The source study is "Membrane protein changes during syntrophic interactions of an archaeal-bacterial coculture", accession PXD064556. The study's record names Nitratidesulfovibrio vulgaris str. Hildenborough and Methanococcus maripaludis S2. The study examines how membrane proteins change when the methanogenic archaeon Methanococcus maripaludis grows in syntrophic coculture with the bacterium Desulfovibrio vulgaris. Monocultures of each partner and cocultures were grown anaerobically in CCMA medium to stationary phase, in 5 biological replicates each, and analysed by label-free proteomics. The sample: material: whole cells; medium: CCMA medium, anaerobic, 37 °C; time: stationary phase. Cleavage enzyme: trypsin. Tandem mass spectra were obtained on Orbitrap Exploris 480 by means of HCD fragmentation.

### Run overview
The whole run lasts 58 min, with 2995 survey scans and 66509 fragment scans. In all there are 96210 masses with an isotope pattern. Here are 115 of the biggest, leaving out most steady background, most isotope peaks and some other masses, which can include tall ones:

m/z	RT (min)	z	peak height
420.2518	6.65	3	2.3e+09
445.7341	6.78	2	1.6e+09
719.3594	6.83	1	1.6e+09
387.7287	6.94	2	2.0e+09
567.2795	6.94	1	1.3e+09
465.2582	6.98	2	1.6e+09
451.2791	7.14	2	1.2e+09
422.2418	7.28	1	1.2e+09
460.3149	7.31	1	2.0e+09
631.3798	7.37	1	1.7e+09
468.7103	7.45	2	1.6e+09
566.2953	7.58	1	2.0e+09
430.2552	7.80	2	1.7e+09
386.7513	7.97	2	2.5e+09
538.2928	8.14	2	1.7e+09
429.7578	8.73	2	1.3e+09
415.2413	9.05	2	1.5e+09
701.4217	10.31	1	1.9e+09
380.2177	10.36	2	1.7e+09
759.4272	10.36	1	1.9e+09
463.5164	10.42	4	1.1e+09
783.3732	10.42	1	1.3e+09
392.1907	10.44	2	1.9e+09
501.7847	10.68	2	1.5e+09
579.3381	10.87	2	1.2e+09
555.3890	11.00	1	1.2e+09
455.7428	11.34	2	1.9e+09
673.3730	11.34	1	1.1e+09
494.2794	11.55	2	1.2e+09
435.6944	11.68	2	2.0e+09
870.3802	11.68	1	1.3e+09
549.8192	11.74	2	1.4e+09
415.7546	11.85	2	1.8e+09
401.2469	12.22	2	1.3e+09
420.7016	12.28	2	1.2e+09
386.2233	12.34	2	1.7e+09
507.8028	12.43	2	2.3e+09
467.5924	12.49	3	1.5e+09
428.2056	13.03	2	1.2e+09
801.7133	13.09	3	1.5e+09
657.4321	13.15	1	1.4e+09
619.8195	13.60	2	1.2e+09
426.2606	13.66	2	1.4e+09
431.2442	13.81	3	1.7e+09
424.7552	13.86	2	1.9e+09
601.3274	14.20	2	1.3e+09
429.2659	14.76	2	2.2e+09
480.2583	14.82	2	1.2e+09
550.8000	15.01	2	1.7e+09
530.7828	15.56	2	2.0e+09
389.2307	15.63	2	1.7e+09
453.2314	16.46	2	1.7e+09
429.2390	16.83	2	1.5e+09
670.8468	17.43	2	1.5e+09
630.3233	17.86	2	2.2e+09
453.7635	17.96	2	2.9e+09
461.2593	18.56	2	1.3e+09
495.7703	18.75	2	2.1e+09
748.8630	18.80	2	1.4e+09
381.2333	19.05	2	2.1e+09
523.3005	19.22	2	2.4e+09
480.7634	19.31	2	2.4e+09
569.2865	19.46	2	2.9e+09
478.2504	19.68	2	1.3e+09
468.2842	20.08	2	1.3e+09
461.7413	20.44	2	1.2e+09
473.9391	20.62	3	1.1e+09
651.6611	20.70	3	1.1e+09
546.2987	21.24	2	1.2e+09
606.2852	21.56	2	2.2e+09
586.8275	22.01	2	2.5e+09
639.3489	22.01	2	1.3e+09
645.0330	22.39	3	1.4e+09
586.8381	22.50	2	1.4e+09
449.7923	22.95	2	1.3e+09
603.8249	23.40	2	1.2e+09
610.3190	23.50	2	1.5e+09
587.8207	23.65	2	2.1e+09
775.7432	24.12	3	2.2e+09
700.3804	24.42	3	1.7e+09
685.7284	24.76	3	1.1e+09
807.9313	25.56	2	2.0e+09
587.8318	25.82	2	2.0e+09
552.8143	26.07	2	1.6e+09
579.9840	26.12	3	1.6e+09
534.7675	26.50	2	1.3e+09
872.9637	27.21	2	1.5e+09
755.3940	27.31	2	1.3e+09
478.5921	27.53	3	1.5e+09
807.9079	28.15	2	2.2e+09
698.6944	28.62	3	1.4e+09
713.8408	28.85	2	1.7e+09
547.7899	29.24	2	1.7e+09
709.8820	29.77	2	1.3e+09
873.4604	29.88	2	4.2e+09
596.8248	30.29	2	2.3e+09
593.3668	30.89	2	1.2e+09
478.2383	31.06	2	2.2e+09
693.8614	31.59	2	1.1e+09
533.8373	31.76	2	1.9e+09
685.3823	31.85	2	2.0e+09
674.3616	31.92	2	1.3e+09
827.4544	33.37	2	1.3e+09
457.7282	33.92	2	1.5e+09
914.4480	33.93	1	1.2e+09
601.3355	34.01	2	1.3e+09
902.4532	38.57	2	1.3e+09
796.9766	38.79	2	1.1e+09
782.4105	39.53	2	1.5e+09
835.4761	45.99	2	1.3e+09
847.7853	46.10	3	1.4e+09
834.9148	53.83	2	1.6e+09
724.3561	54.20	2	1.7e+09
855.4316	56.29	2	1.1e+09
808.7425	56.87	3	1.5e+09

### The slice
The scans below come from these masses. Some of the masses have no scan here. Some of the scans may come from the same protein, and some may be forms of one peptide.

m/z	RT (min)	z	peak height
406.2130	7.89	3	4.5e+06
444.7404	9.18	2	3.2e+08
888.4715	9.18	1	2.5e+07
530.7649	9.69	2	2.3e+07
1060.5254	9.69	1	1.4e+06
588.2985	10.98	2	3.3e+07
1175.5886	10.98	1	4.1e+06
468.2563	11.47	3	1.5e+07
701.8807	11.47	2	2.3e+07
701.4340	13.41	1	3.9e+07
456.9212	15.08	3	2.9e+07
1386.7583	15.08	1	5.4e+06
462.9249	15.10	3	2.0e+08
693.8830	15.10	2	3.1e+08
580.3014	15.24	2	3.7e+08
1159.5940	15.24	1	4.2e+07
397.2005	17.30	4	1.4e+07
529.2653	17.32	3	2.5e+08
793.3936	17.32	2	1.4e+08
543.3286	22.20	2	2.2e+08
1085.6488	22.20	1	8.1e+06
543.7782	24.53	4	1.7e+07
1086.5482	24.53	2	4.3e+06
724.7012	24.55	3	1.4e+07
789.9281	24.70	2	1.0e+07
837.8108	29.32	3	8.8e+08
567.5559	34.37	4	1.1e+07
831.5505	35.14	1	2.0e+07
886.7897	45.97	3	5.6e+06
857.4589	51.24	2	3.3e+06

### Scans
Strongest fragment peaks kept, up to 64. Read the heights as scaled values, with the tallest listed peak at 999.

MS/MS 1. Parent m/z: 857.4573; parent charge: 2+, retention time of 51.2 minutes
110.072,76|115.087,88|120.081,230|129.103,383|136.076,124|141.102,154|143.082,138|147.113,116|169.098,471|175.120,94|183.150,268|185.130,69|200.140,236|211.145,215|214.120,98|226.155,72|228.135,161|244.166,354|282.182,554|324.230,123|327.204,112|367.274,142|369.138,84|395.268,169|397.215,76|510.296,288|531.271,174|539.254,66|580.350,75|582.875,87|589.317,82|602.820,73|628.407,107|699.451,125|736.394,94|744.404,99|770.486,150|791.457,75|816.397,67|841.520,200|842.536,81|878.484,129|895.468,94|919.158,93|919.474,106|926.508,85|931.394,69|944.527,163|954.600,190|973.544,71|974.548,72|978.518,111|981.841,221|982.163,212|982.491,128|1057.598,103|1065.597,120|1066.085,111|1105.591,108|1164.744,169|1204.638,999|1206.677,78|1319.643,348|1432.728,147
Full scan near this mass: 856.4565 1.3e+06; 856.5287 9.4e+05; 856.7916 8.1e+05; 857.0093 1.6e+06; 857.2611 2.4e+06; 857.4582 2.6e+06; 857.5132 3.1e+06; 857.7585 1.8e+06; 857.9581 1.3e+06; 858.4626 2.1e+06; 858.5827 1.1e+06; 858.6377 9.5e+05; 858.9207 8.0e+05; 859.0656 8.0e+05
Peak labels:
- 147.113: y1+ +K
- 589.317: y5+
- 1319.643: y11+
- 1432.728: y12+ +I
- 169.098: b2+ +PA
- 282.182: b3+ +L
- 395.268: b4+ +I
- 510.296: b5+ +D
- 736.394: b7+ +PE
- 978.518: b9+ +EI
- 129.103: y1-H2O+
- 141.102: a2+
- 367.274: a4+
- 120.081: imm(F)
Rank 1: PALIDPEEIFAEIEK
Match confidence: secure, 99%
Protein: Phosphomethylpyrimidine synthase (thiC, Q72C73, Nitratidesulfovibrio vulgaris)

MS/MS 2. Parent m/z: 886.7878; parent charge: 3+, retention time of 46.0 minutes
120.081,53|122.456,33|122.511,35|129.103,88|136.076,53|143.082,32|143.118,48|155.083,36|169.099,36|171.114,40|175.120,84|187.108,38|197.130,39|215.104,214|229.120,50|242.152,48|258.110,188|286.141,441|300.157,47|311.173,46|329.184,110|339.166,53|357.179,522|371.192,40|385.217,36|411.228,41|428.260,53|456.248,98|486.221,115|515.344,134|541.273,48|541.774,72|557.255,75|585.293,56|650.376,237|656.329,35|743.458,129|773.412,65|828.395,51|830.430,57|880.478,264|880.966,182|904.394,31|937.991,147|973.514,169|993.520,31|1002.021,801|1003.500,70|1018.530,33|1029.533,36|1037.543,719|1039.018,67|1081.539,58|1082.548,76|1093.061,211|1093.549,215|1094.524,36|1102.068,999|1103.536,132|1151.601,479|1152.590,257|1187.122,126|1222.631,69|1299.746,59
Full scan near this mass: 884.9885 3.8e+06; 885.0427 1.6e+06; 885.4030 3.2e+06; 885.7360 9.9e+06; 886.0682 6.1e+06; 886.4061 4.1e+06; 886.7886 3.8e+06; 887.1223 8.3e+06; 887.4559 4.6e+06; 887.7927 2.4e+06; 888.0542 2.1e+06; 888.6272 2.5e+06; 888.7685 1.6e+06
Peak labels:
- 175.120: y1+ +R
- 515.344: y4+ +AIR
- 743.458: y6+ +LD
- 1299.746: y12+
- 650.376: y12++
- 773.412: y14++ +MD
- 880.478: y16++ +TI
- 937.991: y17++ +D
- 973.514: y18++ +A
- 1002.021: y19++ +G
- 1037.543: y20++ +A
- 1102.068: y21++ +E
- 1151.601: y22++ +V
- 1187.122: y23++ +A
- 1222.631: y24++ +A
- 215.104: b2+ +VD
- 286.141: b3+ +A
- 357.179: b4+ +A
- 456.248: b5+ +V
- 585.293: b6+ +E
- 656.329: b7+ +A
- 1093.061: y21-H2O++
- 1093.549: y21-NH3++
- 339.166: b4-H2O+
- 187.108: a2+
- 329.184: a4+
- 143.082: int. AA
- 143.118: int. AV-CO
- 171.114: int. AV
- 229.120: int. VE
- 242.152: int. AAV
- 258.110: int. DAA
- 300.157: int. AVE
- 371.192: int. AAVE
Rank 1: VDAAVEAGADTIMDLSIAGDLDAIRR
Match confidence: secure, 99%
Protein: Phosphomethylpyrimidine synthase (thiC, Q72C73, Nitratidesulfovibrio vulgaris)

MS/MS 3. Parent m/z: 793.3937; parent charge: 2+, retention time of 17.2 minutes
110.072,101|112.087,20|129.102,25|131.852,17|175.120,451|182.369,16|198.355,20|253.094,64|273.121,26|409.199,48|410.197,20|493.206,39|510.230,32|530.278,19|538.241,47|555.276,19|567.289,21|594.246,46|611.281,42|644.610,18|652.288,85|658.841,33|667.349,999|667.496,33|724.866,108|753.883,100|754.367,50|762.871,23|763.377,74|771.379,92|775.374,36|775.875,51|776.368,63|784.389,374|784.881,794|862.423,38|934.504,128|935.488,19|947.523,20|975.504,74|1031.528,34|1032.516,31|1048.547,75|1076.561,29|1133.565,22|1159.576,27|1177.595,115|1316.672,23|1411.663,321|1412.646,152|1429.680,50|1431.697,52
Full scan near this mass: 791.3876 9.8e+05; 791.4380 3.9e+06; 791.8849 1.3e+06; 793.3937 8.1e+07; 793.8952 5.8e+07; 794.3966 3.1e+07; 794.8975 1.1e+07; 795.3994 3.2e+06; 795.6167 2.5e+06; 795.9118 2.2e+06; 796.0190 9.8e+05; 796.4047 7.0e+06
Peak labels:
- 175.120: y1+ +R
- 510.230: y4+ +GYD
- 611.281: y5+ +T
- 934.504: y8+ +PLL
- 1048.547: y9+ +N
- 1177.595: y10+ +E
- 667.349: y11++ +R
- 724.866: y12++ +D
- 253.094: b2+ +HD
- 409.199: b3+ +R
- 538.241: b4+ +E
- 652.288: b5+ +N
- 862.423: b7+ +PL
- 975.504: b8+ +L
- 1076.561: b9+ +T
- 1133.565: b10+ +G
- 567.289: b10++
- 1411.663: b12+ +YD
- 273.121: y2-NH3+
- 493.206: y4-NH3+
- 594.246: y5-NH3+
- 1031.528: y9-NH3+
- 1159.576: y10-H2O+
- 1316.672: y11-NH3+
- 658.841: y11-NH3++
- 1431.697: y12-NH3+
- 784.389: precursor-H2O++
- 784.881: precursor-NH3++
- 110.072: imm(H)
- 112.087: imm(R-NH3)
Rank 1: HDRENPLLTGYDR
Match confidence: secure, 99%
Protein: Phosphomethylpyrimidine synthase (thiC, Q72C73, Nitratidesulfovibrio vulgaris)

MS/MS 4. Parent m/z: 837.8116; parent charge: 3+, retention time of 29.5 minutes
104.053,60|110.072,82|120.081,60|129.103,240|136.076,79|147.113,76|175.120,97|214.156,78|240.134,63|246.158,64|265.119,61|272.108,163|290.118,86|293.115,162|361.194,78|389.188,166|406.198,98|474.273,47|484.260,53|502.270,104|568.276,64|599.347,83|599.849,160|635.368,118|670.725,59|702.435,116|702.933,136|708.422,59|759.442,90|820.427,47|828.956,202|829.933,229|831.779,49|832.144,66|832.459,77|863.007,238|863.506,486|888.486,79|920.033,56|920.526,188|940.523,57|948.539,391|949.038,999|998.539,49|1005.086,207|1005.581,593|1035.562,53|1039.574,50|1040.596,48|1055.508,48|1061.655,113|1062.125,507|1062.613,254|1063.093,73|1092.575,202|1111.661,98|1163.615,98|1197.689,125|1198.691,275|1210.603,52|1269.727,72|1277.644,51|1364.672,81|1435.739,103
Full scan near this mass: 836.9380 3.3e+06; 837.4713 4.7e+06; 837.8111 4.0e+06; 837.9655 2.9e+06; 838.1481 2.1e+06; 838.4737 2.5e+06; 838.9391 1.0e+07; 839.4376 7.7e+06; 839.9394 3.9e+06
Peak labels:
- 175.120: y1+ +R
- 246.158: y2+ +A
- 702.933: y13++
- 863.506: y16++ +PSH
- 920.526: y17++ +N
- 949.038: y18++ +G
- 1005.581: y19++ +L
- 1062.125: y20++ +L
- 1111.661: y21++ +V
- 290.118: b3+ +GTM
- 389.188: b4+ +V
- 502.270: b5+ +L
- 940.523: y18-NH3++
- 272.108: b3-H2O+
- 484.260: b5-H2O+
- 361.194: a4+
- 832.144: precursor-NH3+++
- 104.053: imm(M)
- 110.072: imm(H)
Rank 1: GTMVLLGNPSHPSLRPILVGQ(deam)PAR
Match confidence: outside chance, 30%
Alternative assignments: GTMVLLGN(deam)PSHPSLRPILVGQPAR [outside chance, 5%]
Protein: Phosphomethylpyrimidine synthase (thiC, Q72C73, Nitratidesulfovibrio vulgaris), if the peptide is right

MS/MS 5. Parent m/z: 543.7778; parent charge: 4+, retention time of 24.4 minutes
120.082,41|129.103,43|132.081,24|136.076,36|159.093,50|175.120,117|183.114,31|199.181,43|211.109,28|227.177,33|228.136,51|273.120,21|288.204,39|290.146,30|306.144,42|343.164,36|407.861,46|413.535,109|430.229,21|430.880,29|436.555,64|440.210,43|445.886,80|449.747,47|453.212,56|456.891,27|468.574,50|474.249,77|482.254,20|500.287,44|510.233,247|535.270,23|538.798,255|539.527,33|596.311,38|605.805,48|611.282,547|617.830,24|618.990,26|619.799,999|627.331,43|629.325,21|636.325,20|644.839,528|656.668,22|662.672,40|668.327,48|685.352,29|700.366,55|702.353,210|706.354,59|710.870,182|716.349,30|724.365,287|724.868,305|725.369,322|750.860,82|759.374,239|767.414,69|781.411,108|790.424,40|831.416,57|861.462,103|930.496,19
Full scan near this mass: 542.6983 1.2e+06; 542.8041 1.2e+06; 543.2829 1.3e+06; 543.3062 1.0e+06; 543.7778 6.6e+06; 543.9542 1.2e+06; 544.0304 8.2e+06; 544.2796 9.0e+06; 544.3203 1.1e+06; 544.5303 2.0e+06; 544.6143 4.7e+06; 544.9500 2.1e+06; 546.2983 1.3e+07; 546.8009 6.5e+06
Relative to scan 3, this peptide measures about 586.31 Da heavier. Recurring here: scan 3's y1+, y4+ and y5+.
Peak labels:
- 175.120: y1+ +R
- 290.146: y2+ +D
- 453.212: y3+ +Y
- 510.233: y4+ +G
- 611.282: y5+ +T
- 306.144: y5++
- 618.990: y15+++
- 662.672: y16+++ +M
- 619.799: b9++
- 413.535: b9+++
- 668.327: b10++ +P
- 445.886: b10+++
- 724.868: b11++ +L
- 781.411: b12++ +L
- 273.120: y2-NH3+
- 716.349: b11-NH3++
- 199.181: int. LL-CO
- 227.177: int. LL
- 136.076: imm(Y)
- 159.093: imm(W)
- 725.369: b11++ isotope
Rank 1: WMLRHDRENPLLTGYDR
Match confidence: secure, 99%
Protein: Phosphomethylpyrimidine synthase (thiC, Q72C73, Nitratidesulfovibrio vulgaris)
Probable co-eluting peptide: NRIDQFGVAEPDIR (3+, m/z 543.95): y2+ 288.204, y4+ 500.287, y5+ 629.325, y6+ 700.366, b7+ 831.416

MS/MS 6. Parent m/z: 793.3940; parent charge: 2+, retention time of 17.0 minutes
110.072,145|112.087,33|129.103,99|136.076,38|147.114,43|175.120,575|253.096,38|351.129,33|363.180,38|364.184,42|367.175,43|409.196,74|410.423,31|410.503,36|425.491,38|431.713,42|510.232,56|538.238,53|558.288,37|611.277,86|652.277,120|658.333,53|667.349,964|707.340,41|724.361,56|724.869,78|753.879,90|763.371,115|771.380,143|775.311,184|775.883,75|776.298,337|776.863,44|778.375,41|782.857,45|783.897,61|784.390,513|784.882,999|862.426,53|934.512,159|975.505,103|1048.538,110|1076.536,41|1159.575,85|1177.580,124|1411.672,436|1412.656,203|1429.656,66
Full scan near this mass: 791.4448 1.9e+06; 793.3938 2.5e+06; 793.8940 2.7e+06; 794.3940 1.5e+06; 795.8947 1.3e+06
The same precursor as scan 3 and at about the same time. Shared peaks include scan 3's y1+, y4+, y5+, y8+, y9+, y10+, y11++ and y12++.
Peak labels:
- 175.120: y1+ +R
- 510.232: y4+ +GYD
- 611.277: y5+ +T
- 724.361: y6+ +L
- 934.512: y8+ +PL
- 1048.538: y9+ +N
- 1177.580: y10+ +E
- 667.349: y11++ +R
- 724.869: y12++ +D
- 253.096: b2+ +HD
- 409.196: b3+ +R
- 538.238: b4+ +E
- 652.277: b5+ +N
- 862.426: b7+ +PL
- 431.713: b7++
- 975.505: b8+ +L
- 1076.536: b9+ +T
- 1411.672: b12+ +GYD
- 707.340: y6-NH3+
- 1159.575: y10-H2O+
- 658.333: y11-H2O++
- 558.288: b10-H2O++
- 784.390: precursor-H2O++
- 784.882: precursor-NH3++
- 110.072: imm(H)
- 112.087: imm(R-NH3)
- 136.076: imm(Y)
Rank 1: HDRENPLLTGYDR
Match confidence: secure, 99%
Protein: Phosphomethylpyrimidine synthase (thiC, Q72C73, Nitratidesulfovibrio vulgaris)

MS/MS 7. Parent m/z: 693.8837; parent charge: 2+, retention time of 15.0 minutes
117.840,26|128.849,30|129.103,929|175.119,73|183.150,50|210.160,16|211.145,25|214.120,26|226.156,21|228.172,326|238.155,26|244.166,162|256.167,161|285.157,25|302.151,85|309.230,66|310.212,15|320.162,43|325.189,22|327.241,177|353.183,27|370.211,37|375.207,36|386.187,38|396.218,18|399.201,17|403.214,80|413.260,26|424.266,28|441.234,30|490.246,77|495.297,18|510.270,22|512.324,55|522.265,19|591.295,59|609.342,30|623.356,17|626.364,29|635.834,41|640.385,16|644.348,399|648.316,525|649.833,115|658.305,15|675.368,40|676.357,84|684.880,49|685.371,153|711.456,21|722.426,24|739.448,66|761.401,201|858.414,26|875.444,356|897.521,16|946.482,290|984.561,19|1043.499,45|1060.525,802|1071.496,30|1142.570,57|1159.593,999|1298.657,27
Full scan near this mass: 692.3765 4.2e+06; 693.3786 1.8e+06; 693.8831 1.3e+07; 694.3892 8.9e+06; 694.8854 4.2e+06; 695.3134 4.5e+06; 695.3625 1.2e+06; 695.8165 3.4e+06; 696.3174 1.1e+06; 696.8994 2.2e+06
Peak labels:
- 175.119: y1+ +R
- 403.214: y3+ +PM
- 490.246: y4+ +S
- 591.295: y5+ +T
- 648.316: y6+ +G
- 761.401: y7+ +I
- 875.444: y8+ +N
- 946.482: y9+ +A
- 1060.525: y10+ +N
- 1159.593: y11+ +V
- 644.348: y12++ +K
- 228.172: b2+ +VK
- 327.241: b3+ +V
- 512.324: b5+ +NA
- 626.364: b6+ +N
- 739.448: b7+ +I
- 897.521: b9+ +GT
- 386.187: y3-NH3+
- 858.414: y8-NH3+
- 1043.499: y10-NH3+
- 1142.570: y11-NH3+
- 635.834: y12-NH3++
- 210.160: b2-H2O+
- 211.145: b2-NH3+
- 309.230: b3-H2O+
- 310.212: b3-NH3+
- 495.297: b5-NH3+
- 609.342: b6-NH3+
- 722.426: b7-NH3+
- 711.456: a7+
- 684.880: precursor-H2O++
- 685.371: precursor-NH3++
- 214.120: int. VN
- 285.157: int. VNA
- 399.201: int. VNAN
Rank 1: VKVNANIGTSPMR
Match confidence: secure, 99%
Protein: Phosphomethylpyrimidine synthase (thiC, Q72C73, Nitratidesulfovibrio vulgaris)

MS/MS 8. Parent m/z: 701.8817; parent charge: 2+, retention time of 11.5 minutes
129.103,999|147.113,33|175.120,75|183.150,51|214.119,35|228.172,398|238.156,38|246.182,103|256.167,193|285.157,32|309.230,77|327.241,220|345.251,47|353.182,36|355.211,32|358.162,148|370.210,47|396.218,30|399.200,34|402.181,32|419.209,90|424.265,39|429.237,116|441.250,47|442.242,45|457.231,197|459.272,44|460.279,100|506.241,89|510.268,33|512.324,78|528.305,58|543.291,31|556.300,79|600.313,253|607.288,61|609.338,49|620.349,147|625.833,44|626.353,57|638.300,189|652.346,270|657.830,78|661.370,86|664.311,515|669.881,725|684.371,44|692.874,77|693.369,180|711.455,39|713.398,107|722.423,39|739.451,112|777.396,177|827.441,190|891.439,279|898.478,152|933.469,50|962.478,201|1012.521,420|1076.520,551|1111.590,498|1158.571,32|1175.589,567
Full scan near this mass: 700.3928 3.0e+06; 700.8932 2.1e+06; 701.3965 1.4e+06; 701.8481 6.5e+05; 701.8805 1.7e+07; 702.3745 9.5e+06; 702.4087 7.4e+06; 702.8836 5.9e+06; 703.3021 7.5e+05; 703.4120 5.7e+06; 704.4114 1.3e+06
Compared with scan 7, this peptide measures about 16.00 Da heavier. Shared peaks include that scan's b2+, b3+, b5+, b7+ and y1+. Shifted by that mass: that scan's y3+ to 419.209, y4+ to 506.241, y5+ to 607.288, y6+ to 664.311, y7+ to 777.396.
Peak labels:
- 175.120: y1+ +R
- 419.209: y3+ +PM(ox)
- 506.241: y4+ +S
- 607.288: y5+ +T
- 664.311: y6+ +G
- 777.396: y7+ +I
- 891.439: y8+ +N
- 962.478: y9+ +A
- 1076.520: y10+ +N
- 1175.589: y11+ +V
- 652.346: y12++ +K
- 228.172: b2+ +VK
- 327.241: b3+ +V
- 512.324: b5+ +NA
- 739.451: b7+ +NI
- 355.211: y3-CH4SO+
- 402.181: y3-NH3+
- 442.242: y4-CH4SO+
- 543.291: y5-CH4SO+
- 600.313: y6-CH4SO+
- 713.398: y7-CH4SO+
- 827.441: y8-CH4SO+
- 898.478: y9-CH4SO+
- 1012.521: y10-CH4SO+
- 1111.590: y11-CH4SO+
- 1158.571: y11-NH3+
- 620.349: y12-CH4SO++
- 309.230: b3-H2O+
- 609.338: b6-NH3+
- 722.423: b7-NH3+
- 711.455: a7+
- 669.881: precursor-CH4SO++
- 692.874: precursor-H2O++
- 693.369: precursor-NH3++
- 214.119: int. VN
- 285.157: int. VNA
- 399.200: int. VNAN
Rank 1: VKVNANIGTSPM(ox)R
Match confidence: secure, 99%
Protein: Phosphomethylpyrimidine synthase (thiC, Q72C73, Nitratidesulfovibrio vulgaris)

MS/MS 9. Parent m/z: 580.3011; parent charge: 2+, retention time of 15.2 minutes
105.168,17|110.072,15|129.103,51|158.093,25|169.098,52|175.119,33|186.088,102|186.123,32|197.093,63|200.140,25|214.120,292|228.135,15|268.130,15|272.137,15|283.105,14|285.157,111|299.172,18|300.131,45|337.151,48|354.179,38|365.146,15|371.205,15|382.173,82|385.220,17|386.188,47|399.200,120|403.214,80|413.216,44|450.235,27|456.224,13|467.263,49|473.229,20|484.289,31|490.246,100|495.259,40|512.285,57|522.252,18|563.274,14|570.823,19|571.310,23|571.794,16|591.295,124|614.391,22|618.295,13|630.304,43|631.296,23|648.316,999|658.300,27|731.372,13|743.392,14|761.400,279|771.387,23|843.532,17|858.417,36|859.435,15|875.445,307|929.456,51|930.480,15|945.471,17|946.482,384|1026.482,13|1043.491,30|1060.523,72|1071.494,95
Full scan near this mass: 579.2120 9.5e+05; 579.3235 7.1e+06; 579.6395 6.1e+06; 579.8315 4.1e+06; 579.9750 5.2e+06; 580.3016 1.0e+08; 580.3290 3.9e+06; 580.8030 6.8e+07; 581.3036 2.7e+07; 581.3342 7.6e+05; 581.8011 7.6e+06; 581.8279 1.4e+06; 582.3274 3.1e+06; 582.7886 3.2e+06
Relative to scan 7, this peptide measures about 227.17 Da lighter. The peaks in common include scan 7's y3+, y4+, y5+, y6+, y7+, y8+, y9+ and y10+. Moved by the same mass: scan 7's b5+ to 285.157 (b3+ here), b6+ to 399.200 (b4+ here), b7+ to 512.285 (b5+ here).
Peak labels:
- 175.119: y1+ +R
- 403.214: y3+ +PM
- 490.246: y4+ +S
- 591.295: y5+ +T
- 648.316: y6+ +G
- 761.400: y7+ +I
- 875.445: y8+ +N
- 946.482: y9+ +A
- 1060.523: y10+ +N
- 214.120: b2+ +VN
- 285.157: b3+ +A
- 399.200: b4+ +N
- 512.285: b5+ +I
- 158.093: y1-NH3+
- 386.188: y3-NH3+
- 630.304: y6-H2O+
- 631.296: y6-NH3+
- 743.392: y7-H2O+
- 858.417: y8-NH3+
- 929.456: y9-NH3+
- 1043.491: y10-NH3+
- 522.252: y10-NH3++
- 197.093: b2-NH3+
- 268.130: b3-NH3+
- 382.173: b4-NH3+
- 495.259: b5-NH3+
- 186.123: a2+
- 371.205: a4+
- 484.289: a5+
- 186.088: int. NA
- 200.140: int. NI-CO
- 228.135: int. NI
- 299.172: int. ANI
- 300.131: int. NAN
- 413.216: int. NANI
Rank 1: VNANIGTSPMR
Match confidence: secure, 99%
Protein: Phosphomethylpyrimidine synthase (thiC, Q72C73, Nitratidesulfovibrio vulgaris)

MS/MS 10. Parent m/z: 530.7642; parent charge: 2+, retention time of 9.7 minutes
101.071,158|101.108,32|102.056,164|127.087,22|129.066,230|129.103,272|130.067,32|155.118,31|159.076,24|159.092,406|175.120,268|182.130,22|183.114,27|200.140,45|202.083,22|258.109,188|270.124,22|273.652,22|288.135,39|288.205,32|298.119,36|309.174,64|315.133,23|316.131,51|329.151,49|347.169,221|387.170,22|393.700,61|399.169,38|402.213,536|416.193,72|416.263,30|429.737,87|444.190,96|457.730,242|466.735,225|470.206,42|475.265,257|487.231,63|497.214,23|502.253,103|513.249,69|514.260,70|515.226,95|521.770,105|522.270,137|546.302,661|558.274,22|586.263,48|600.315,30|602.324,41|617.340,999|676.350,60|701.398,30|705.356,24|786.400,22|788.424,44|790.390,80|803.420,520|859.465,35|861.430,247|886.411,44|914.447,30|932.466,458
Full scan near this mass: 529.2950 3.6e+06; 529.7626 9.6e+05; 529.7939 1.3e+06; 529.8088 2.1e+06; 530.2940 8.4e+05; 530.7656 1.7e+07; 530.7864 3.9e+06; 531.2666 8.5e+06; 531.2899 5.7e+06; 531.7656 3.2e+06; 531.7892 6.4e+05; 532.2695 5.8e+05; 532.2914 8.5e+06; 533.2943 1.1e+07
Peak labels:
- 175.120: y1+ +R
- 347.169: y3+ +GD
- 475.265: y4+ +K
- 546.302: y5+ +A
- 273.652: y5++
- 617.340: y6+ +A
- 309.174: y6++
- 803.420: y7+ +W
- 402.213: y7++
- 932.466: y8+ +E
- 466.735: y8++
- 502.253: y9++ +A
- 129.066: b2+ +GA
- 258.109: b3+ +E
- 444.190: b4+ +W
- 515.226: b5+ +A
- 586.263: b6+ +A
- 886.411: b9+ +KGD
- 600.315: y6-NH3+
- 786.400: y7-NH3+
- 393.700: y7-NH3++
- 914.447: y8-H2O+
- 457.730: y8-H2O++
- 497.214: b5-H2O+
- 101.071: a2+
- 416.193: a4+
- 487.231: a5+
- 558.274: a6+
- 288.135: int. EW-CO
- 298.119: int. EW-H2O
- 316.131: int. EW
- 387.170: int. AEW
- 101.108: imm(K)
- 102.056: imm(E)
- 159.092: imm(W)
Rank 1: GAEWAAKGDR
Match confidence: secure, 99%
Protein: Phosphomethylpyrimidine synthase (thiC, Q72C73, Nitratidesulfovibrio vulgaris)
Probable co-eluting peptide: KAANEMLQR (2+, m/z 530.79): b2+ 200.140, y3+ 416.263, y5+ 676.350, y6+ 790.390, y7+ 861.430

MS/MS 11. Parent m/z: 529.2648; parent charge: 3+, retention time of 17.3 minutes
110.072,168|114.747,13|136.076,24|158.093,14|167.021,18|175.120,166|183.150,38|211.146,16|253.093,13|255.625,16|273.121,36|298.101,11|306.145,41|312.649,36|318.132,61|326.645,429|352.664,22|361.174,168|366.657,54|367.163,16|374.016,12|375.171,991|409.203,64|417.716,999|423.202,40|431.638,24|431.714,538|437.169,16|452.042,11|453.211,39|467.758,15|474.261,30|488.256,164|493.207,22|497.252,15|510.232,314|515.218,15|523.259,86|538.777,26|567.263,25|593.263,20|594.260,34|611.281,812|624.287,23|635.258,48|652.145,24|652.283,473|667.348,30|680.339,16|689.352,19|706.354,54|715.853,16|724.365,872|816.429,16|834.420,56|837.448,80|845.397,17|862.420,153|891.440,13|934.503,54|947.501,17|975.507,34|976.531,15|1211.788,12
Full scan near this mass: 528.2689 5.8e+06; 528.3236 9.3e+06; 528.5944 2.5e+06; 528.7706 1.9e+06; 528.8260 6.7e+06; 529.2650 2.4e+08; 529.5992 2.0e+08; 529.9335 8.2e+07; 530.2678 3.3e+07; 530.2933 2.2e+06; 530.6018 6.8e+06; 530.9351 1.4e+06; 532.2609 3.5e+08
The same neutral mass as scan 3, at another charge and at about the same time. The peaks in common include scan 3's b5+, b7+, b8+, y1+, y4+, y5+, y8+ and y11++.
Peak labels:
- 175.120: y1+ +R
- 453.211: y3+ +YD
- 510.232: y4+ +G
- 611.281: y5+ +T
- 306.145: y5++
- 724.365: y6+ +L
- 837.448: y7+ +L
- 934.503: y8+ +P
- 467.758: y8++
- 667.348: y11++ +REN
- 253.093: b2+ +HD
- 652.283: b5+ +REN
- 326.645: b5++
- 375.171: b6++ +P
- 862.420: b7+ +L
- 431.714: b7++
- 975.507: b8+ +L
- 488.256: b8++
- 538.777: b9++ +T
- 158.093: y1-NH3+
- 273.121: y2-NH3+
- 493.207: y4-NH3+
- 706.354: y6-H2O+
- 715.853: y12-H2O++
- 635.258: b5-NH3+
- 318.132: b5-NH3++
- 366.657: b6-NH3++
- 845.397: b7-NH3+
- 423.202: b7-NH3++
- 624.287: a5+
- 834.420: a7+
- 523.259: precursor-H2O+++
- 183.150: int. PL-CO
- 211.146: int. PL
- 437.169: int. TGYD
- 497.252: int. RENP
- 110.072: imm(H)
- 136.076: imm(Y)
Rank 1: HDRENPLLTGYDR
Match confidence: secure, 99%
Protein: Phosphomethylpyrimidine synthase (thiC, Q72C73, Nitratidesulfovibrio vulgaris)

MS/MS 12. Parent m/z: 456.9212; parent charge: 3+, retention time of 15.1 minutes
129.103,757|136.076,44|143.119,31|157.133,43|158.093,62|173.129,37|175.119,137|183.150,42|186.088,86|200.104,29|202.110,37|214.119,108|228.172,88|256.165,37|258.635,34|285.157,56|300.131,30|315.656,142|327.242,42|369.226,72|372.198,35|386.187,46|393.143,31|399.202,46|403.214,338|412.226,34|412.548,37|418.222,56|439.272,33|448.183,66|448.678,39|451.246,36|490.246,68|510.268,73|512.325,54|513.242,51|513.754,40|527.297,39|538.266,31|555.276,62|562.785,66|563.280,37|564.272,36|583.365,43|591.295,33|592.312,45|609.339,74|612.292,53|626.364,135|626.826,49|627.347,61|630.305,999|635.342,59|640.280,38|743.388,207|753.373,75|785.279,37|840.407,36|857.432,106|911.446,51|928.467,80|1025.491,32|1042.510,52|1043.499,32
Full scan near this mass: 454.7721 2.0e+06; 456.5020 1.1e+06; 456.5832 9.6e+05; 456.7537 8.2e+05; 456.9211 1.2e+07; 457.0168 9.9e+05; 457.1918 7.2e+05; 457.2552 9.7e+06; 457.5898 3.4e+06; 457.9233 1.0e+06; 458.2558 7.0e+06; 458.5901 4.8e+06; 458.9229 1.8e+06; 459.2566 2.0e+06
Against scan 7, this peptide measures about 18.01 Da lighter. The peaks in common include scan 7's b2+, b3+, b5+, b6+, y1+, y3+ and y4+. Shifted by that mass: that scan's y6+ to 630.305, y7+ to 743.388, y8+ to 857.432, y9+ to 928.467, y10+ to 1042.510.
Peak labels:
- 175.119: y1+ +R
- 403.214: y3+ +PM
- 202.110: y3++
- 490.246: y4+ +S
- 630.305: y6+ +GT(-h2o)
- 315.656: y6++
- 743.388: y7+ +I
- 372.198: y7++
- 857.432: y8+ +N
- 928.467: y9+ +A
- 1042.510: y10+ +N
- 635.342: y12++ +KV
- 228.172: b2+ +VK
- 327.242: b3+ +V
- 512.325: b5+ +NA
- 626.364: b6+ +N
- 158.093: y1-NH3+
- 386.187: y3-NH3+
- 555.276: y5-H2O+
- 612.292: y6-H2O+
- 840.407: y8-NH3+
- 911.446: y9-NH3+
- 1025.491: y10-NH3+
- 513.242: y10-NH3++
- 562.785: y11-NH3++
- 626.826: y12-NH3++
- 609.339: b6-NH3+
- 451.246: precursor-NH3+++
- 186.088: int. NA
- 214.119: int. VN
- 285.157: int. VNA
- 300.131: int. NAN
- 399.202: int. VNAN
Rank 1: VKVNANIGT(-h2o)SPMR
Match confidence: favoured, 80%
Protein: Phosphomethylpyrimidine synthase (thiC, Q72C73, Nitratidesulfovibrio vulgaris), if the peptide is right

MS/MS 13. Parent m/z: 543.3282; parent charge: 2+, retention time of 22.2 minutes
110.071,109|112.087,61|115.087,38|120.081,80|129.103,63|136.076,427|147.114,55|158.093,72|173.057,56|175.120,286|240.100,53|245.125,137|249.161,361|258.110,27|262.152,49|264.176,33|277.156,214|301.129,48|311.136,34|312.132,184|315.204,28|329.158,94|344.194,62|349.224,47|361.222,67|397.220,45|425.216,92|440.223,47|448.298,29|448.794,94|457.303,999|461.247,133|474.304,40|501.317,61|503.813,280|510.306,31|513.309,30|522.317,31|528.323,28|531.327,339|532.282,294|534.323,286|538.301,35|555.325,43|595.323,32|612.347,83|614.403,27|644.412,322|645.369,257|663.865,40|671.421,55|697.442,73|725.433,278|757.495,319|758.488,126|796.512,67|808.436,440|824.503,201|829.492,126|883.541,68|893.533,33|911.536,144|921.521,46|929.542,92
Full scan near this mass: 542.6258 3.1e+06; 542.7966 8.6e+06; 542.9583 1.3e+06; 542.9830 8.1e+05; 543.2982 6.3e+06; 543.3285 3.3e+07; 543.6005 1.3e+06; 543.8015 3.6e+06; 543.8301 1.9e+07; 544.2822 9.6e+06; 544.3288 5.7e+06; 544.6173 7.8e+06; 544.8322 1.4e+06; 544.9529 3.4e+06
Peak labels:
- 175.120: y1+ +R
- 262.152: y2+ +S
- 361.222: y3+ +V
- 474.304: y4+ +I
- 531.327: y5+ +G
- 644.412: y6+ +L
- 757.495: y7+ +L
- 457.303: y8++ +R
- 173.057: b2+ +GD
- 329.158: b3+ +R
- 555.325: b5+ +LL
- 612.347: b6+ +G
- 725.433: b7+ +I
- 824.503: b8+ +V
- 911.536: b9+ +S
- 158.093: y1-NH3+
- 245.125: y2-NH3+
- 344.194: y3-NH3+
- 448.298: y8-H2O++
- 448.794: y8-NH3++
- 312.132: b3-NH3+
- 425.216: b4-NH3+
- 538.301: b5-NH3+
- 595.323: b6-NH3+
- 697.442: a7+
- 796.512: a8+
- 883.541: a9+
- 534.323: precursor-H2O++
- 112.087: imm(R-NH3)
Rank 1: GDRLLGIVSR
Match confidence: secure, 99%
Protein: Phosphomethylpyrimidine synthase (thiC, Q72C73, Nitratidesulfovibrio vulgaris)
Probable co-eluting peptide: YLYLAGQTR (2+, m/z 542.80): b2+ 277.156, b3+ 440.223, y4+ 461.247, y6+ 645.369, y7+ 808.436, y8+ 921.521

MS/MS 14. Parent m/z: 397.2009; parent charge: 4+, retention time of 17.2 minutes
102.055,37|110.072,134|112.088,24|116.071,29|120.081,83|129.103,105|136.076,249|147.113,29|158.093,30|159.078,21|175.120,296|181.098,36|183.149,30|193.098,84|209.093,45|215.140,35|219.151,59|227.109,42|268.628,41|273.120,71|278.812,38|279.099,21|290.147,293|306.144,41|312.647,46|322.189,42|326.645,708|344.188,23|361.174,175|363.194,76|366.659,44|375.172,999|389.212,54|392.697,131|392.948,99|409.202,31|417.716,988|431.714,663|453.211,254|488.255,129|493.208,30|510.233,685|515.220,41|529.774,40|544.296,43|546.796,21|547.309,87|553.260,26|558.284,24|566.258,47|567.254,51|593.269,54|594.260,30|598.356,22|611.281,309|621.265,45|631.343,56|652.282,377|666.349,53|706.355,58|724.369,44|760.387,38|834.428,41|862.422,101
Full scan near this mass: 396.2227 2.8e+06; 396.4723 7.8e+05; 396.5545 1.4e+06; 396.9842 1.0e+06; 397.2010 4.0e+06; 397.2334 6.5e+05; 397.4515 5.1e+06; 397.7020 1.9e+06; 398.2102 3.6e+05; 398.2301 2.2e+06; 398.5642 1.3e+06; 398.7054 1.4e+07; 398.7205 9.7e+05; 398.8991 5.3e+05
Same neutral mass as scan 6, at another charge and at about the same time. Recurring here: that scan's b5+, b7+, b7++, y1+, y4+, y5+ and y6+.
Peak labels:
- 175.120: y1+ +R
- 290.147: y2+ +D
- 453.211: y3+ +Y
- 227.109: y3++
- 510.233: y4+ +G
- 611.281: y5+ +T
- 306.144: y5++
- 724.369: y6+ +L
- 652.282: b5+
- 326.645: b5++
- 375.172: b6++ +P
- 862.422: b7+ +L
- 431.714: b7++
- 488.255: b8++ +L
- 158.093: y1-NH3+
- 273.120: y2-NH3+
- 493.208: y4-NH3+
- 593.269: y5-H2O+
- 594.260: y5-NH3+
- 706.355: y6-H2O+
- 366.659: b6-NH3++
- 529.774: b9-H2O++
- 558.284: b10-H2O++
- 834.428: a7+
- 392.697: precursor-H2O++++
- 392.948: precursor-NH3++++
- 159.078: int. TG
- 215.140: int. LT
- 279.099: int. YD
- 515.220: int. DREN
- 102.055: imm(E)
- 110.072: imm(H)
- 112.088: imm(R-NH3)
- 136.076: imm(Y)
Rank 1: HDRENPLLTGYDR
Match confidence: secure, 99%
Protein: Phosphomethylpyrimidine synthase (thiC, Q72C73, Nitratidesulfovibrio vulgaris)

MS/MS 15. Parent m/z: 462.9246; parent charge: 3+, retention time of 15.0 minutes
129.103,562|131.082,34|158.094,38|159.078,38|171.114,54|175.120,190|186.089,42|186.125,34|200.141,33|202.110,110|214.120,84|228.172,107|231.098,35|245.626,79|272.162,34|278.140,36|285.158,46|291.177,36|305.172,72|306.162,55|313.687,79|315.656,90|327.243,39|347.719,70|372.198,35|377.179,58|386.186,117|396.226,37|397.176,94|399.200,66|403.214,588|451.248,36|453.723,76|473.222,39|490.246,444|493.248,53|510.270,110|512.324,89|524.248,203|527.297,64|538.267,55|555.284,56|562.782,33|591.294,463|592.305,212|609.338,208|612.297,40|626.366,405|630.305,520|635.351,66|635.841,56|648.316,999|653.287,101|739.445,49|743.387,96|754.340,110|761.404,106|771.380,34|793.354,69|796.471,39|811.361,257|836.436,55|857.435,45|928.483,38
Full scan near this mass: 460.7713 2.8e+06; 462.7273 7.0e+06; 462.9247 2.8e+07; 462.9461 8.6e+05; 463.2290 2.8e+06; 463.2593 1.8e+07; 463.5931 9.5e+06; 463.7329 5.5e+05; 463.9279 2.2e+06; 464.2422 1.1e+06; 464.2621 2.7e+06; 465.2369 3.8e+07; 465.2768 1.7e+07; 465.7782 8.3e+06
The same neutral mass as scan 7, in a different charge state and at about the same time. Recurring here: that scan's b6+, b7+, y1+, y3+, y4+, y5+, y6+ and y7+.
Peak labels:
- 175.120: y1+ +R
- 306.162: y2+ +M
- 403.214: y3+ +P
- 202.110: y3++
- 490.246: y4+ +S
- 245.626: y4++
- 591.294: y5+ +T
- 648.316: y6+ +G
- 761.404: y7+ +I
- 228.172: b2+ +VK
- 327.243: b3+ +V
- 512.324: b5+ +NA
- 626.366: b6+ +N
- 313.687: b6++
- 739.445: b7+ +I
- 796.471: b8+ +G
- 158.094: y1-NH3+
- 386.186: y3-NH3+
- 473.222: y4-NH3+
- 630.305: y6-H2O+
- 315.656: y6-H2O++
- 743.387: y7-H2O+
- 372.198: y7-H2O++
- 857.435: y8-H2O+
- 635.841: y12-NH3++
- 609.338: b6-NH3+
- 305.172: b6-NH3++
- 131.082: int. GT-CO
- 159.078: int. GT
- 186.089: int. NA
- 186.125: int. VN-CO
- 214.120: int. VN
- 285.158: int. VNA
- 399.200: int. VNAN
Rank 1: VKVNANIGTSPMR
Match confidence: secure, 99%
Protein: Phosphomethylpyrimidine synthase (thiC, Q72C73, Nitratidesulfovibrio vulgaris)
Probable co-eluting peptide: LGTEFSDR (2+, m/z 462.73): b2+ 171.114, b3+ 272.162, y3+ 377.179, y4+ 524.248, y6+ 754.340, y7+ 811.361

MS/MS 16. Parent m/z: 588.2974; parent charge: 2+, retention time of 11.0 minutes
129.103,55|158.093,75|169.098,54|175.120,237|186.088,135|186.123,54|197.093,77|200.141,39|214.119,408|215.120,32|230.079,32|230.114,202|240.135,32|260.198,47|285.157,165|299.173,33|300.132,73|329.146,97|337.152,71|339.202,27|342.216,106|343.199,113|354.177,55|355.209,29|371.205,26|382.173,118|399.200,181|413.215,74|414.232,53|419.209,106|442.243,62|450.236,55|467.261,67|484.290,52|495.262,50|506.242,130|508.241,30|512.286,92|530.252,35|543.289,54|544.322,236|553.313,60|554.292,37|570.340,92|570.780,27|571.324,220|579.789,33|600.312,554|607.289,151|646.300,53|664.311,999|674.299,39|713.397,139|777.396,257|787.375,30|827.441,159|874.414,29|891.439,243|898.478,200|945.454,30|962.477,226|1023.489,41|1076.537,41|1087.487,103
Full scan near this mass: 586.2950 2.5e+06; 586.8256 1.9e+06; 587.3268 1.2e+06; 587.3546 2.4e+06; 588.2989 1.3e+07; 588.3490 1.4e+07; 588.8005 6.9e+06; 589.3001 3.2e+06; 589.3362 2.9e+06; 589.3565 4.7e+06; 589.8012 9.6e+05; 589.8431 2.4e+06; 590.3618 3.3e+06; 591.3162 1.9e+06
Against scan 9, this peptide measures about 15.99 Da heavier. The peaks in common include scan 9's b2+, b3+, b4+, b5+ and y1+. Shifted by that mass: scan 9's y3+ to 419.209, y4+ to 506.242, y5+ to 607.289, y6+ to 664.311, y7+ to 777.396.
Peak labels:
- 175.120: y1+ +R
- 419.209: y3+ +PM(ox)
- 506.242: y4+ +S
- 607.289: y5+ +T
- 664.311: y6+ +G
- 777.396: y7+ +I
- 891.439: y8+ +N
- 962.477: y9+ +A
- 214.119: b2+ +VN
- 285.157: b3+ +A
- 399.200: b4+ +N
- 512.286: b5+ +I
- 158.093: y1-NH3+
- 355.209: y3-CH4SO+
- 442.243: y4-CH4SO+
- 543.289: y5-CH4SO+
- 600.312: y6-CH4SO+
- 646.300: y6-H2O+
- 713.397: y7-CH4SO+
- 827.441: y8-CH4SO+
- 874.414: y8-NH3+
- 898.478: y9-CH4SO+
- 945.454: y9-NH3+
- 530.252: y10-NH3++
- 197.093: b2-NH3+
- 382.173: b4-NH3+
- 495.262: b5-NH3+
- 186.123: a2+
- 371.205: a4+
- 484.290: a5+
- 579.789: precursor-NH3++
- 186.088: int. NA
- 299.173: int. ANI
- 300.132: int. NAN
- 413.215: int. NANI
Rank 1: VNANIGTSPM(ox)R
Match confidence: secure, 99%
Protein: Phosphomethylpyrimidine synthase (thiC, Q72C73, Nitratidesulfovibrio vulgaris)

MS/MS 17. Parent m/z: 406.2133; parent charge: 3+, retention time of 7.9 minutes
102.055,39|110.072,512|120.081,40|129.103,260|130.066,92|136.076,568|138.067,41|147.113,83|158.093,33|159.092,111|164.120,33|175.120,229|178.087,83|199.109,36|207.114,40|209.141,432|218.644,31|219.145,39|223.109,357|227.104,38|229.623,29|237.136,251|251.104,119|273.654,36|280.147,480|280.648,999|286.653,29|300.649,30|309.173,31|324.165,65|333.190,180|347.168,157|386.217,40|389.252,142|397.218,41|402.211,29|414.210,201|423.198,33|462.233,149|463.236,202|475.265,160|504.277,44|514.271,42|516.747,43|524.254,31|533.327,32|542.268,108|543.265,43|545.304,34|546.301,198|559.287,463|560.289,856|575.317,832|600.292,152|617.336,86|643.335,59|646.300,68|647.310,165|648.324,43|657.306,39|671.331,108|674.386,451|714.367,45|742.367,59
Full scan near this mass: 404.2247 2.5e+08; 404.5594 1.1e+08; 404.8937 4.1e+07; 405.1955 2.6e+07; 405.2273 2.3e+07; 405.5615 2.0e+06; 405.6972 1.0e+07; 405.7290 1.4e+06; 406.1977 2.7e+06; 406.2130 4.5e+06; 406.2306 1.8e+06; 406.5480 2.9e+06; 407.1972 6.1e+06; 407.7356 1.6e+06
Relative to scan 10, the neutral mass is about 156.10 Da heavier. Recurring here: that scan's y1+, y3+, y4+, y5+, y5++, y6+, y6++ and y7++. Moved by the same mass: scan 10's b3+ to 414.210 (b4+ here), b4+ to 600.292 (b5+ here), b5+ to 671.331 (b6+ here), b6+ to 742.367 (b7+ here).
Peak labels:
- 175.120: y1+ +R
- 347.168: y3+ +GD
- 475.265: y4+ +K
- 546.301: y5+ +A
- 273.654: y5++
- 617.336: y6+ +A
- 309.173: y6++
- 402.211: y7++ +W
- 414.210: b4+
- 600.292: b5+ +W
- 300.649: b5++
- 671.331: b6+ +A
- 742.367: b7+ +A
- 158.093: y1-NH3+
- 229.623: y4-NH3++
- 386.217: a4+
- 643.335: a6+
- 714.367: a7+
- 102.055: imm(E)
- 159.092: imm(W)
Rank 1: RGAEWAAKGDR
Match confidence: secure, 99%
Protein: Phosphomethylpyrimidine synthase (thiC, Q72C73, Nitratidesulfovibrio vulgaris)
Probable co-eluting peptide: HVADTLR (2+, m/z 406.23): b2+ 237.136, y3+ 389.252, b4+ 423.198, y4+ 504.277, y5+ 575.317, y6+ 674.386

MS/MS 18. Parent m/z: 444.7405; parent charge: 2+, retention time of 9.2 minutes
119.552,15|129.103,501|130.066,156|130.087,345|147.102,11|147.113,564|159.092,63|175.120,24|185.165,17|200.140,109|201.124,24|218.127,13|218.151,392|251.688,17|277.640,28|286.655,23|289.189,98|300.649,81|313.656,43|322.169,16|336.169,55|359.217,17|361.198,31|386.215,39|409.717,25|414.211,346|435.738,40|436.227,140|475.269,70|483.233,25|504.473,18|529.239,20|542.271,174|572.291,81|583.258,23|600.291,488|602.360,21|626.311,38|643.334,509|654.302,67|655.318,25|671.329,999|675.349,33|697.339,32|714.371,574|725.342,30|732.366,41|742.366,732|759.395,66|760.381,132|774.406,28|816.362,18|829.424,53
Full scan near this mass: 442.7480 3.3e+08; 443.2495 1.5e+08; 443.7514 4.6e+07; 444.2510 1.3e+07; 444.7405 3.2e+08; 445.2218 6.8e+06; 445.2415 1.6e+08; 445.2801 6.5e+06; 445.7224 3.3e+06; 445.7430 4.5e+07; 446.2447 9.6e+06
Relative to scan 17, the neutral mass is about 328.15 Da lighter. Shared peaks include that scan's b4+, b5+, b5++, b6+ and b7+. Shifted by that mass: scan 17's y4+ to 147.113 (y1+ here), y5+ to 218.151 (y2+ here), y6+ to 289.189 (y3+ here).
Peak labels:
- 147.113: y1+ +K
- 218.151: y2+ +A
- 289.189: y3+ +A
- 475.269: y4+ +W
- 675.349: y6+ +AE
- 732.366: y7+ +G
- 414.211: b4+
- 600.291: b5+ +W
- 300.649: b5++
- 671.329: b6+ +A
- 336.169: b6++
- 742.366: b7+ +A
- 129.103: y1-H2O+
- 130.087: y1-NH3+
- 200.140: y2-H2O+
- 201.124: y2-NH3+
- 654.302: b6-NH3+
- 725.342: b7-NH3+
- 386.215: a4+
- 643.334: a6+
- 714.371: a7+
- 435.738: precursor-H2O++
- 436.227: precursor-NH3++
- 159.092: imm(W)
Rank 1: RGAEWAAK
Match confidence: secure, 99%
Protein: Phosphomethylpyrimidine synthase (thiC, Q72C73, Nitratidesulfovibrio vulgaris)

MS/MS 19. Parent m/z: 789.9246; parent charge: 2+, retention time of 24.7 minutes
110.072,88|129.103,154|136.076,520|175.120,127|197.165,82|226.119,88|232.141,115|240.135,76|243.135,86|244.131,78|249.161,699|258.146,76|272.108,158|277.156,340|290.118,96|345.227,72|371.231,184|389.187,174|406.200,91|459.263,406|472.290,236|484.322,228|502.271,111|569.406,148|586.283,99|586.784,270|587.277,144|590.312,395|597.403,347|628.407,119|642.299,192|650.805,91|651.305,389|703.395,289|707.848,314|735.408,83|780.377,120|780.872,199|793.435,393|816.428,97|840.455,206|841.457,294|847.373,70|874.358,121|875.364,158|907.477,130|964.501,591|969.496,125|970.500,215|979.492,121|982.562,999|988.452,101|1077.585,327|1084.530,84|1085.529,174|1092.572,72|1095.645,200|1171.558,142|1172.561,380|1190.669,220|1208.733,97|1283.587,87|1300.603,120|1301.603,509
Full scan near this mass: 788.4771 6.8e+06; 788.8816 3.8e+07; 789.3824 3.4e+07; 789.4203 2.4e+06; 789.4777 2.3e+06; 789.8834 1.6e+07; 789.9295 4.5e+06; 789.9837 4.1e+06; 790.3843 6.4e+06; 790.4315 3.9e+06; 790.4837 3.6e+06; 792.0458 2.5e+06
Peak labels:
- 175.120: y1+ +R
- 472.290: y4+ +PSL
- 793.435: y7+ +PSH
- 907.477: y8+ +N
- 964.501: y9+ +G
- 1077.585: y10+ +L
- 1190.669: y11+ +L
- 290.118: b3+ +GTM
- 389.187: b4+ +V
- 502.271: b5+ +L
- 970.500: b10+
- 272.108: b3-H2O+
- 110.072: imm(H)
Rank 1: GTMVLLGNPSHPSLR
Match confidence: secure, 99%
Protein: Phosphomethylpyrimidine synthase (thiC, Q72C73, Nitratidesulfovibrio vulgaris)

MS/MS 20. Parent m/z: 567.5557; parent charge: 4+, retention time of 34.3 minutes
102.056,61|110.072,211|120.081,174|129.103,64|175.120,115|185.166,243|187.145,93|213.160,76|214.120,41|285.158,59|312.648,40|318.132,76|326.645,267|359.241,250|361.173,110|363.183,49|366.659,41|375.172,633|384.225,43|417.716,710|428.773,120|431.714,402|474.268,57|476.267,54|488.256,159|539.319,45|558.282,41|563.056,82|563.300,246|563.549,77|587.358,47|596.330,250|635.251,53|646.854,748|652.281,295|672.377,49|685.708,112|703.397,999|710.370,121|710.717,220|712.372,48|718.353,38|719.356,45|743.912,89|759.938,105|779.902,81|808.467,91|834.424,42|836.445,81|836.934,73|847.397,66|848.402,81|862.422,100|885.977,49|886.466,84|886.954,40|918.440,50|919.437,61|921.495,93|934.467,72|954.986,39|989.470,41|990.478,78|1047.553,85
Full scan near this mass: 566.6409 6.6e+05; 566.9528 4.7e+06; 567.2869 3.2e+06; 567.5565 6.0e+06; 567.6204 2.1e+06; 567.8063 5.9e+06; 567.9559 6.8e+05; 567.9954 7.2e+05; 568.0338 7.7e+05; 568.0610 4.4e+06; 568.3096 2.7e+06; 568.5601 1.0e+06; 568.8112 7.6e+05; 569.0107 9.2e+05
Relative to scan 14, this peptide measures about 681.42 Da heavier. The peaks in common include scan 14's b5+, b5++, b6++, b7+, b7++, b8++ and y1+. Shifted by that mass, divided by the ion's charge: that scan's y5++ to 646.854 (y11++ here).
Peak labels:
- 175.120: y1+ +R
- 359.241: y3+ +IA
- 474.268: y4+ +D
- 587.358: y5+ +L
- 428.773: y7++ +RI
- 596.330: y10++ +GYD
- 646.854: y11++ +T
- 703.397: y12++ +L
- 759.938: y13++ +L
- 808.467: y14++ +P
- 672.377: y17+++ +REN
- 710.717: y18+++ +D
- 652.281: b5+
- 326.645: b5++
- 375.172: b6++ +P
- 862.422: b7+ +L
- 431.714: b7++
- 488.256: b8++ +L
- 954.986: b16++
- 921.495: y16-NH3++
- 635.251: b5-NH3+
- 318.132: b5-NH3++
- 366.659: b6-NH3++
- 558.282: b10-H2O++
- 834.424: a7+
- 563.056: precursor-H2O++++
- 563.300: precursor-NH3++++
- 102.056: imm(E)
- 110.072: imm(H)
- 563.549: precursor-NH3++++ isotope
Rank 1: HDRENPLLTGYDRILDIAR
Match confidence: secure, 99%
Protein: Phosphomethylpyrimidine synthase (thiC, Q72C73, Nitratidesulfovibrio vulgaris)
Probable co-eluting peptide: FRDLGEEAAFSLMGR (3+, m/z 566.95): y3+ 363.183, y4+ 476.267, y6+ 710.370, b6+ 718.353, b7+ 847.397, b8+ 918.440, b9+ 989.470

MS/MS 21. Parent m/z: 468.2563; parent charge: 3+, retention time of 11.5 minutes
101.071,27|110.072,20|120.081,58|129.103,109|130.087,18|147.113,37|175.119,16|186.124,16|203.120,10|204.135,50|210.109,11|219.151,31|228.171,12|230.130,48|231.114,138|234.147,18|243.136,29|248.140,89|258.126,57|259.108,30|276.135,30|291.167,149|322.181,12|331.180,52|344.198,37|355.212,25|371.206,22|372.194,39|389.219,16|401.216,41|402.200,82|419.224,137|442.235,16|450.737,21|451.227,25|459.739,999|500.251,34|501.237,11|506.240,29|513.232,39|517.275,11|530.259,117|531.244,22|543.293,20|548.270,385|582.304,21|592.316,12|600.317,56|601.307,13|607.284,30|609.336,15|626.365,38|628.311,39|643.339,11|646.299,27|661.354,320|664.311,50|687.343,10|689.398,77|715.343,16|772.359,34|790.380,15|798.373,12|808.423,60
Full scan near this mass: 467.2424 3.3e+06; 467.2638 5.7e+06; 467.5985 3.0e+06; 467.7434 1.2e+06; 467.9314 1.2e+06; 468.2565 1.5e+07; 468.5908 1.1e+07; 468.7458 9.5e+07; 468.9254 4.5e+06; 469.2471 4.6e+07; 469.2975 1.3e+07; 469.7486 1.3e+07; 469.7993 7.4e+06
The same neutral mass as scan 8, in a different charge state and at about the same time. Shared peaks include that scan's b2+, y1+, y4+, y5+ and y6+.
Peak labels:
- 175.119: y1+ +R
- 210.109: y3++ +PM(ox)
- 506.240: y4+ +S
- 607.284: y5+ +T
- 664.311: y6+ +G
- 228.171: b2+ +VK
- 626.365: b6+
- 355.212: y3-CH4SO+
- 543.293: y5-CH4SO+
- 646.299: y6-H2O+
- 643.339: y12-H2O++
- 609.336: b6-NH3+
Rank 1: VKVNANIGTSPM(ox)R
Match confidence: probable, 90%
Protein: Phosphomethylpyrimidine synthase (thiC, Q72C73, Nitratidesulfovibrio vulgaris)
Probable co-eluting peptide: QFIEQSGK (2+, m/z 468.75): y1+ 147.113, y2+ 204.135, b2+ 276.135, y3+ 291.167, b3+ 389.219, y4+ 419.224, y5+ 548.270, y6+ 661.354, b7+ 790.380, y7+ 808.423

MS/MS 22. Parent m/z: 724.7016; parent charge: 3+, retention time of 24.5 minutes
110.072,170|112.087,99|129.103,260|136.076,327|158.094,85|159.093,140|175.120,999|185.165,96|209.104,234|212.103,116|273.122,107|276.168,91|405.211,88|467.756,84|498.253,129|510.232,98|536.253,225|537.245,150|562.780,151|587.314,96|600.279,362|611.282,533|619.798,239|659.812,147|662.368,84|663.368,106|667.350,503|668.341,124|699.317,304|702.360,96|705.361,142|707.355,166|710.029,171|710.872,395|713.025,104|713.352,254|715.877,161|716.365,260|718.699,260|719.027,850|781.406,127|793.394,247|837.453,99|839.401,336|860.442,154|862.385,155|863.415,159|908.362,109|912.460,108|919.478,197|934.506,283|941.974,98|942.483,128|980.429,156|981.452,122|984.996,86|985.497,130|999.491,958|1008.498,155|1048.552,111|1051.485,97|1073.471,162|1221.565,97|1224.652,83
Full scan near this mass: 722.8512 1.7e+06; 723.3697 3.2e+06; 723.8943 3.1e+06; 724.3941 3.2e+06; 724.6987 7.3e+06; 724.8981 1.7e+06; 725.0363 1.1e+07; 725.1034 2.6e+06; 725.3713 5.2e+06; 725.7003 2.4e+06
Same neutral mass as scan 5, in a different charge state and at about the same time. The peaks in common include scan 5's b9++, b12++, y1+, y4+ and y5+.
Peak labels:
- 175.120: y1+ +R
- 510.232: y4+ +GYD
- 611.282: y5+ +T
- 837.453: y7+ +LL
- 934.506: y8+ +P
- 467.756: y8++
- 1048.552: y9+ +N
- 667.350: y11++ +RE
- 793.394: y13++ +HD
- 587.314: b4+
- 839.401: b6+ +HD
- 498.253: b7++ +R
- 562.780: b8++ +E
- 619.798: b9++ +N
- 781.406: b12++ +PLL
- 860.442: b14++ +TG
- 941.974: b15++ +Y
- 999.491: b16++ +D
- 158.094: y1-NH3+
- 273.122: y2-NH3+
- 919.478: y15-NH3++
- 984.996: y16-NH3++
- 707.355: b5-NH3+
- 1221.565: b9-NH3+
- 659.812: b10-NH3++
- 718.699: precursor-H2O+++
- 719.027: precursor-NH3+++
- 212.103: int. NP
- 110.072: imm(H)
- 112.087: imm(R-NH3)
- 136.076: imm(Y)
- 159.093: imm(W)
- 942.483: b15++ isotope
- 985.497: y16-NH3++ isotope
Rank 1: WMLRHDRENPLLTGYDR
Match confidence: secure, 99%
Protein: Phosphomethylpyrimidine synthase (thiC, Q72C73, Nitratidesulfovibrio vulgaris)

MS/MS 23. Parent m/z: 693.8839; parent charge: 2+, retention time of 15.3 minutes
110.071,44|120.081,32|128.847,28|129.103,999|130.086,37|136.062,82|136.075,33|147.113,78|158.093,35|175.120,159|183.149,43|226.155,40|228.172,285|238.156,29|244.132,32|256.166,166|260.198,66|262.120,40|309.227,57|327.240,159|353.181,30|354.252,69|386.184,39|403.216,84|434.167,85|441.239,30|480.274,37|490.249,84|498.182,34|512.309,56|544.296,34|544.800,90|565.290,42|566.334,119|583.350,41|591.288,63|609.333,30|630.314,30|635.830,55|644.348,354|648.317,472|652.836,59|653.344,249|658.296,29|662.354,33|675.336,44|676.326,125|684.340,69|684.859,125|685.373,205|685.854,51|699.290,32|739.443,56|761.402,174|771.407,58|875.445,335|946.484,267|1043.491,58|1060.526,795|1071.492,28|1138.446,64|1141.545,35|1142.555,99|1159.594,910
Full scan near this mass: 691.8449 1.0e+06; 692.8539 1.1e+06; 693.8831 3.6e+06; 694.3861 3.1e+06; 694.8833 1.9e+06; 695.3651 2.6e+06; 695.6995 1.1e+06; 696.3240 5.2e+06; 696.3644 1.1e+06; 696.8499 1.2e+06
Same precursor as scan 7 and at about the same time. Recurring here: scan 7's y4+, y6+, y7+, y8+, y9+, y10+, y11+ and y12++.
Peak labels:
- 175.120: y1+ +R
- 403.216: y3+ +PM
- 490.249: y4+ +S
- 648.317: y6+ +GT
- 761.402: y7+ +I
- 875.445: y8+ +N
- 946.484: y9+ +A
- 1060.526: y10+ +N
- 1159.594: y11+ +V
- 644.348: y12++ +K
- 228.172: b2+ +VK
- 327.240: b3+ +V
- 739.443: b7+
- 158.093: y1-NH3+
- 386.184: y3-NH3+
- 1043.491: y10-NH3+
- 635.830: y12-NH3++
- 309.227: b3-H2O+
- 609.333: b6-NH3+
- 685.373: precursor-NH3++
Rank 1: VKVNANIGTSPMR
Match confidence: secure, 99%
Protein: Phosphomethylpyrimidine synthase (thiC, Q72C73, Nitratidesulfovibrio vulgaris)

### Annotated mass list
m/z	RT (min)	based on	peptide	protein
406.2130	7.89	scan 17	RGAEWAAKGDR	thiC
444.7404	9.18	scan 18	RGAEWAAK	thiC
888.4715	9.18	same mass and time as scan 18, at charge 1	RGAEWAAK	thiC
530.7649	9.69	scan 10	GAEWAAKGDR	thiC
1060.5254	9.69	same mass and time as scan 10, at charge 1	GAEWAAKGDR	thiC
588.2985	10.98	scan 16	VNANIGTSPM(ox)R	thiC
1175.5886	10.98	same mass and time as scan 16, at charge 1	VNANIGTSPM(ox)R	thiC
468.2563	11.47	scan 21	VKVNANIGTSPM(ox)R	thiC
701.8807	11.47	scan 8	VKVNANIGTSPM(ox)R	thiC
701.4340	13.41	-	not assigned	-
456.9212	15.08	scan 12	VKVNANIGT(-h2o)SPMR (uncertain)	thiC, if the peptide is right
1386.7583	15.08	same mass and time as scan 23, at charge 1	VKVNANIGTSPMR	thiC
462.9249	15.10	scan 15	VKVNANIGTSPMR	thiC
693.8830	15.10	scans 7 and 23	VKVNANIGTSPMR	thiC
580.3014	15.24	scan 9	VNANIGTSPMR	thiC
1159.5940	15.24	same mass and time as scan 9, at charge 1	VNANIGTSPMR	thiC
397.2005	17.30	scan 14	HDRENPLLTGYDR	thiC
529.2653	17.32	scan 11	HDRENPLLTGYDR	thiC
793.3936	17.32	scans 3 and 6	HDRENPLLTGYDR	thiC
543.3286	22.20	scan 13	GDRLLGIVSR	thiC
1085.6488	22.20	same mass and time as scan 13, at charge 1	GDRLLGIVSR	thiC
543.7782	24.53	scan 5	WMLRHDRENPLLTGYDR	thiC
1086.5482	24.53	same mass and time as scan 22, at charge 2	WMLRHDRENPLLTGYDR	thiC
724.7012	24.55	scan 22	WMLRHDRENPLLTGYDR	thiC
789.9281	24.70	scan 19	GTMVLLGNPSHPSLR	thiC
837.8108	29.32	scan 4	GTMVLLGNPSHPSLRPILVGQ(deam)PAR (only a guess)	thiC, if the peptide is right
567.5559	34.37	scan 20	HDRENPLLTGYDRILDIAR	thiC
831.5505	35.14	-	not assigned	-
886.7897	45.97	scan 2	VDAAVEAGADTIMDLSIAGDLDAIRR	thiC
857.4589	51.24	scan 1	PALIDPEEIFAEIEK	thiC

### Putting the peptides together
- Scans 1, 2, 3, 5, 6, 7, 8, 9, 10, 11, 13, 14, 15, 16, 17, 18, 19, 20, 21, 22 and 23: 12 peptides of Phosphomethylpyrimidine synthase (thiC, Q72C73, Nitratidesulfovibrio vulgaris). These scans cover residues 39-53, 63-75, 85-110, 139-153, 171-188 and 196-218 of its 429 residues. Scans 4 and 12 may belong here too.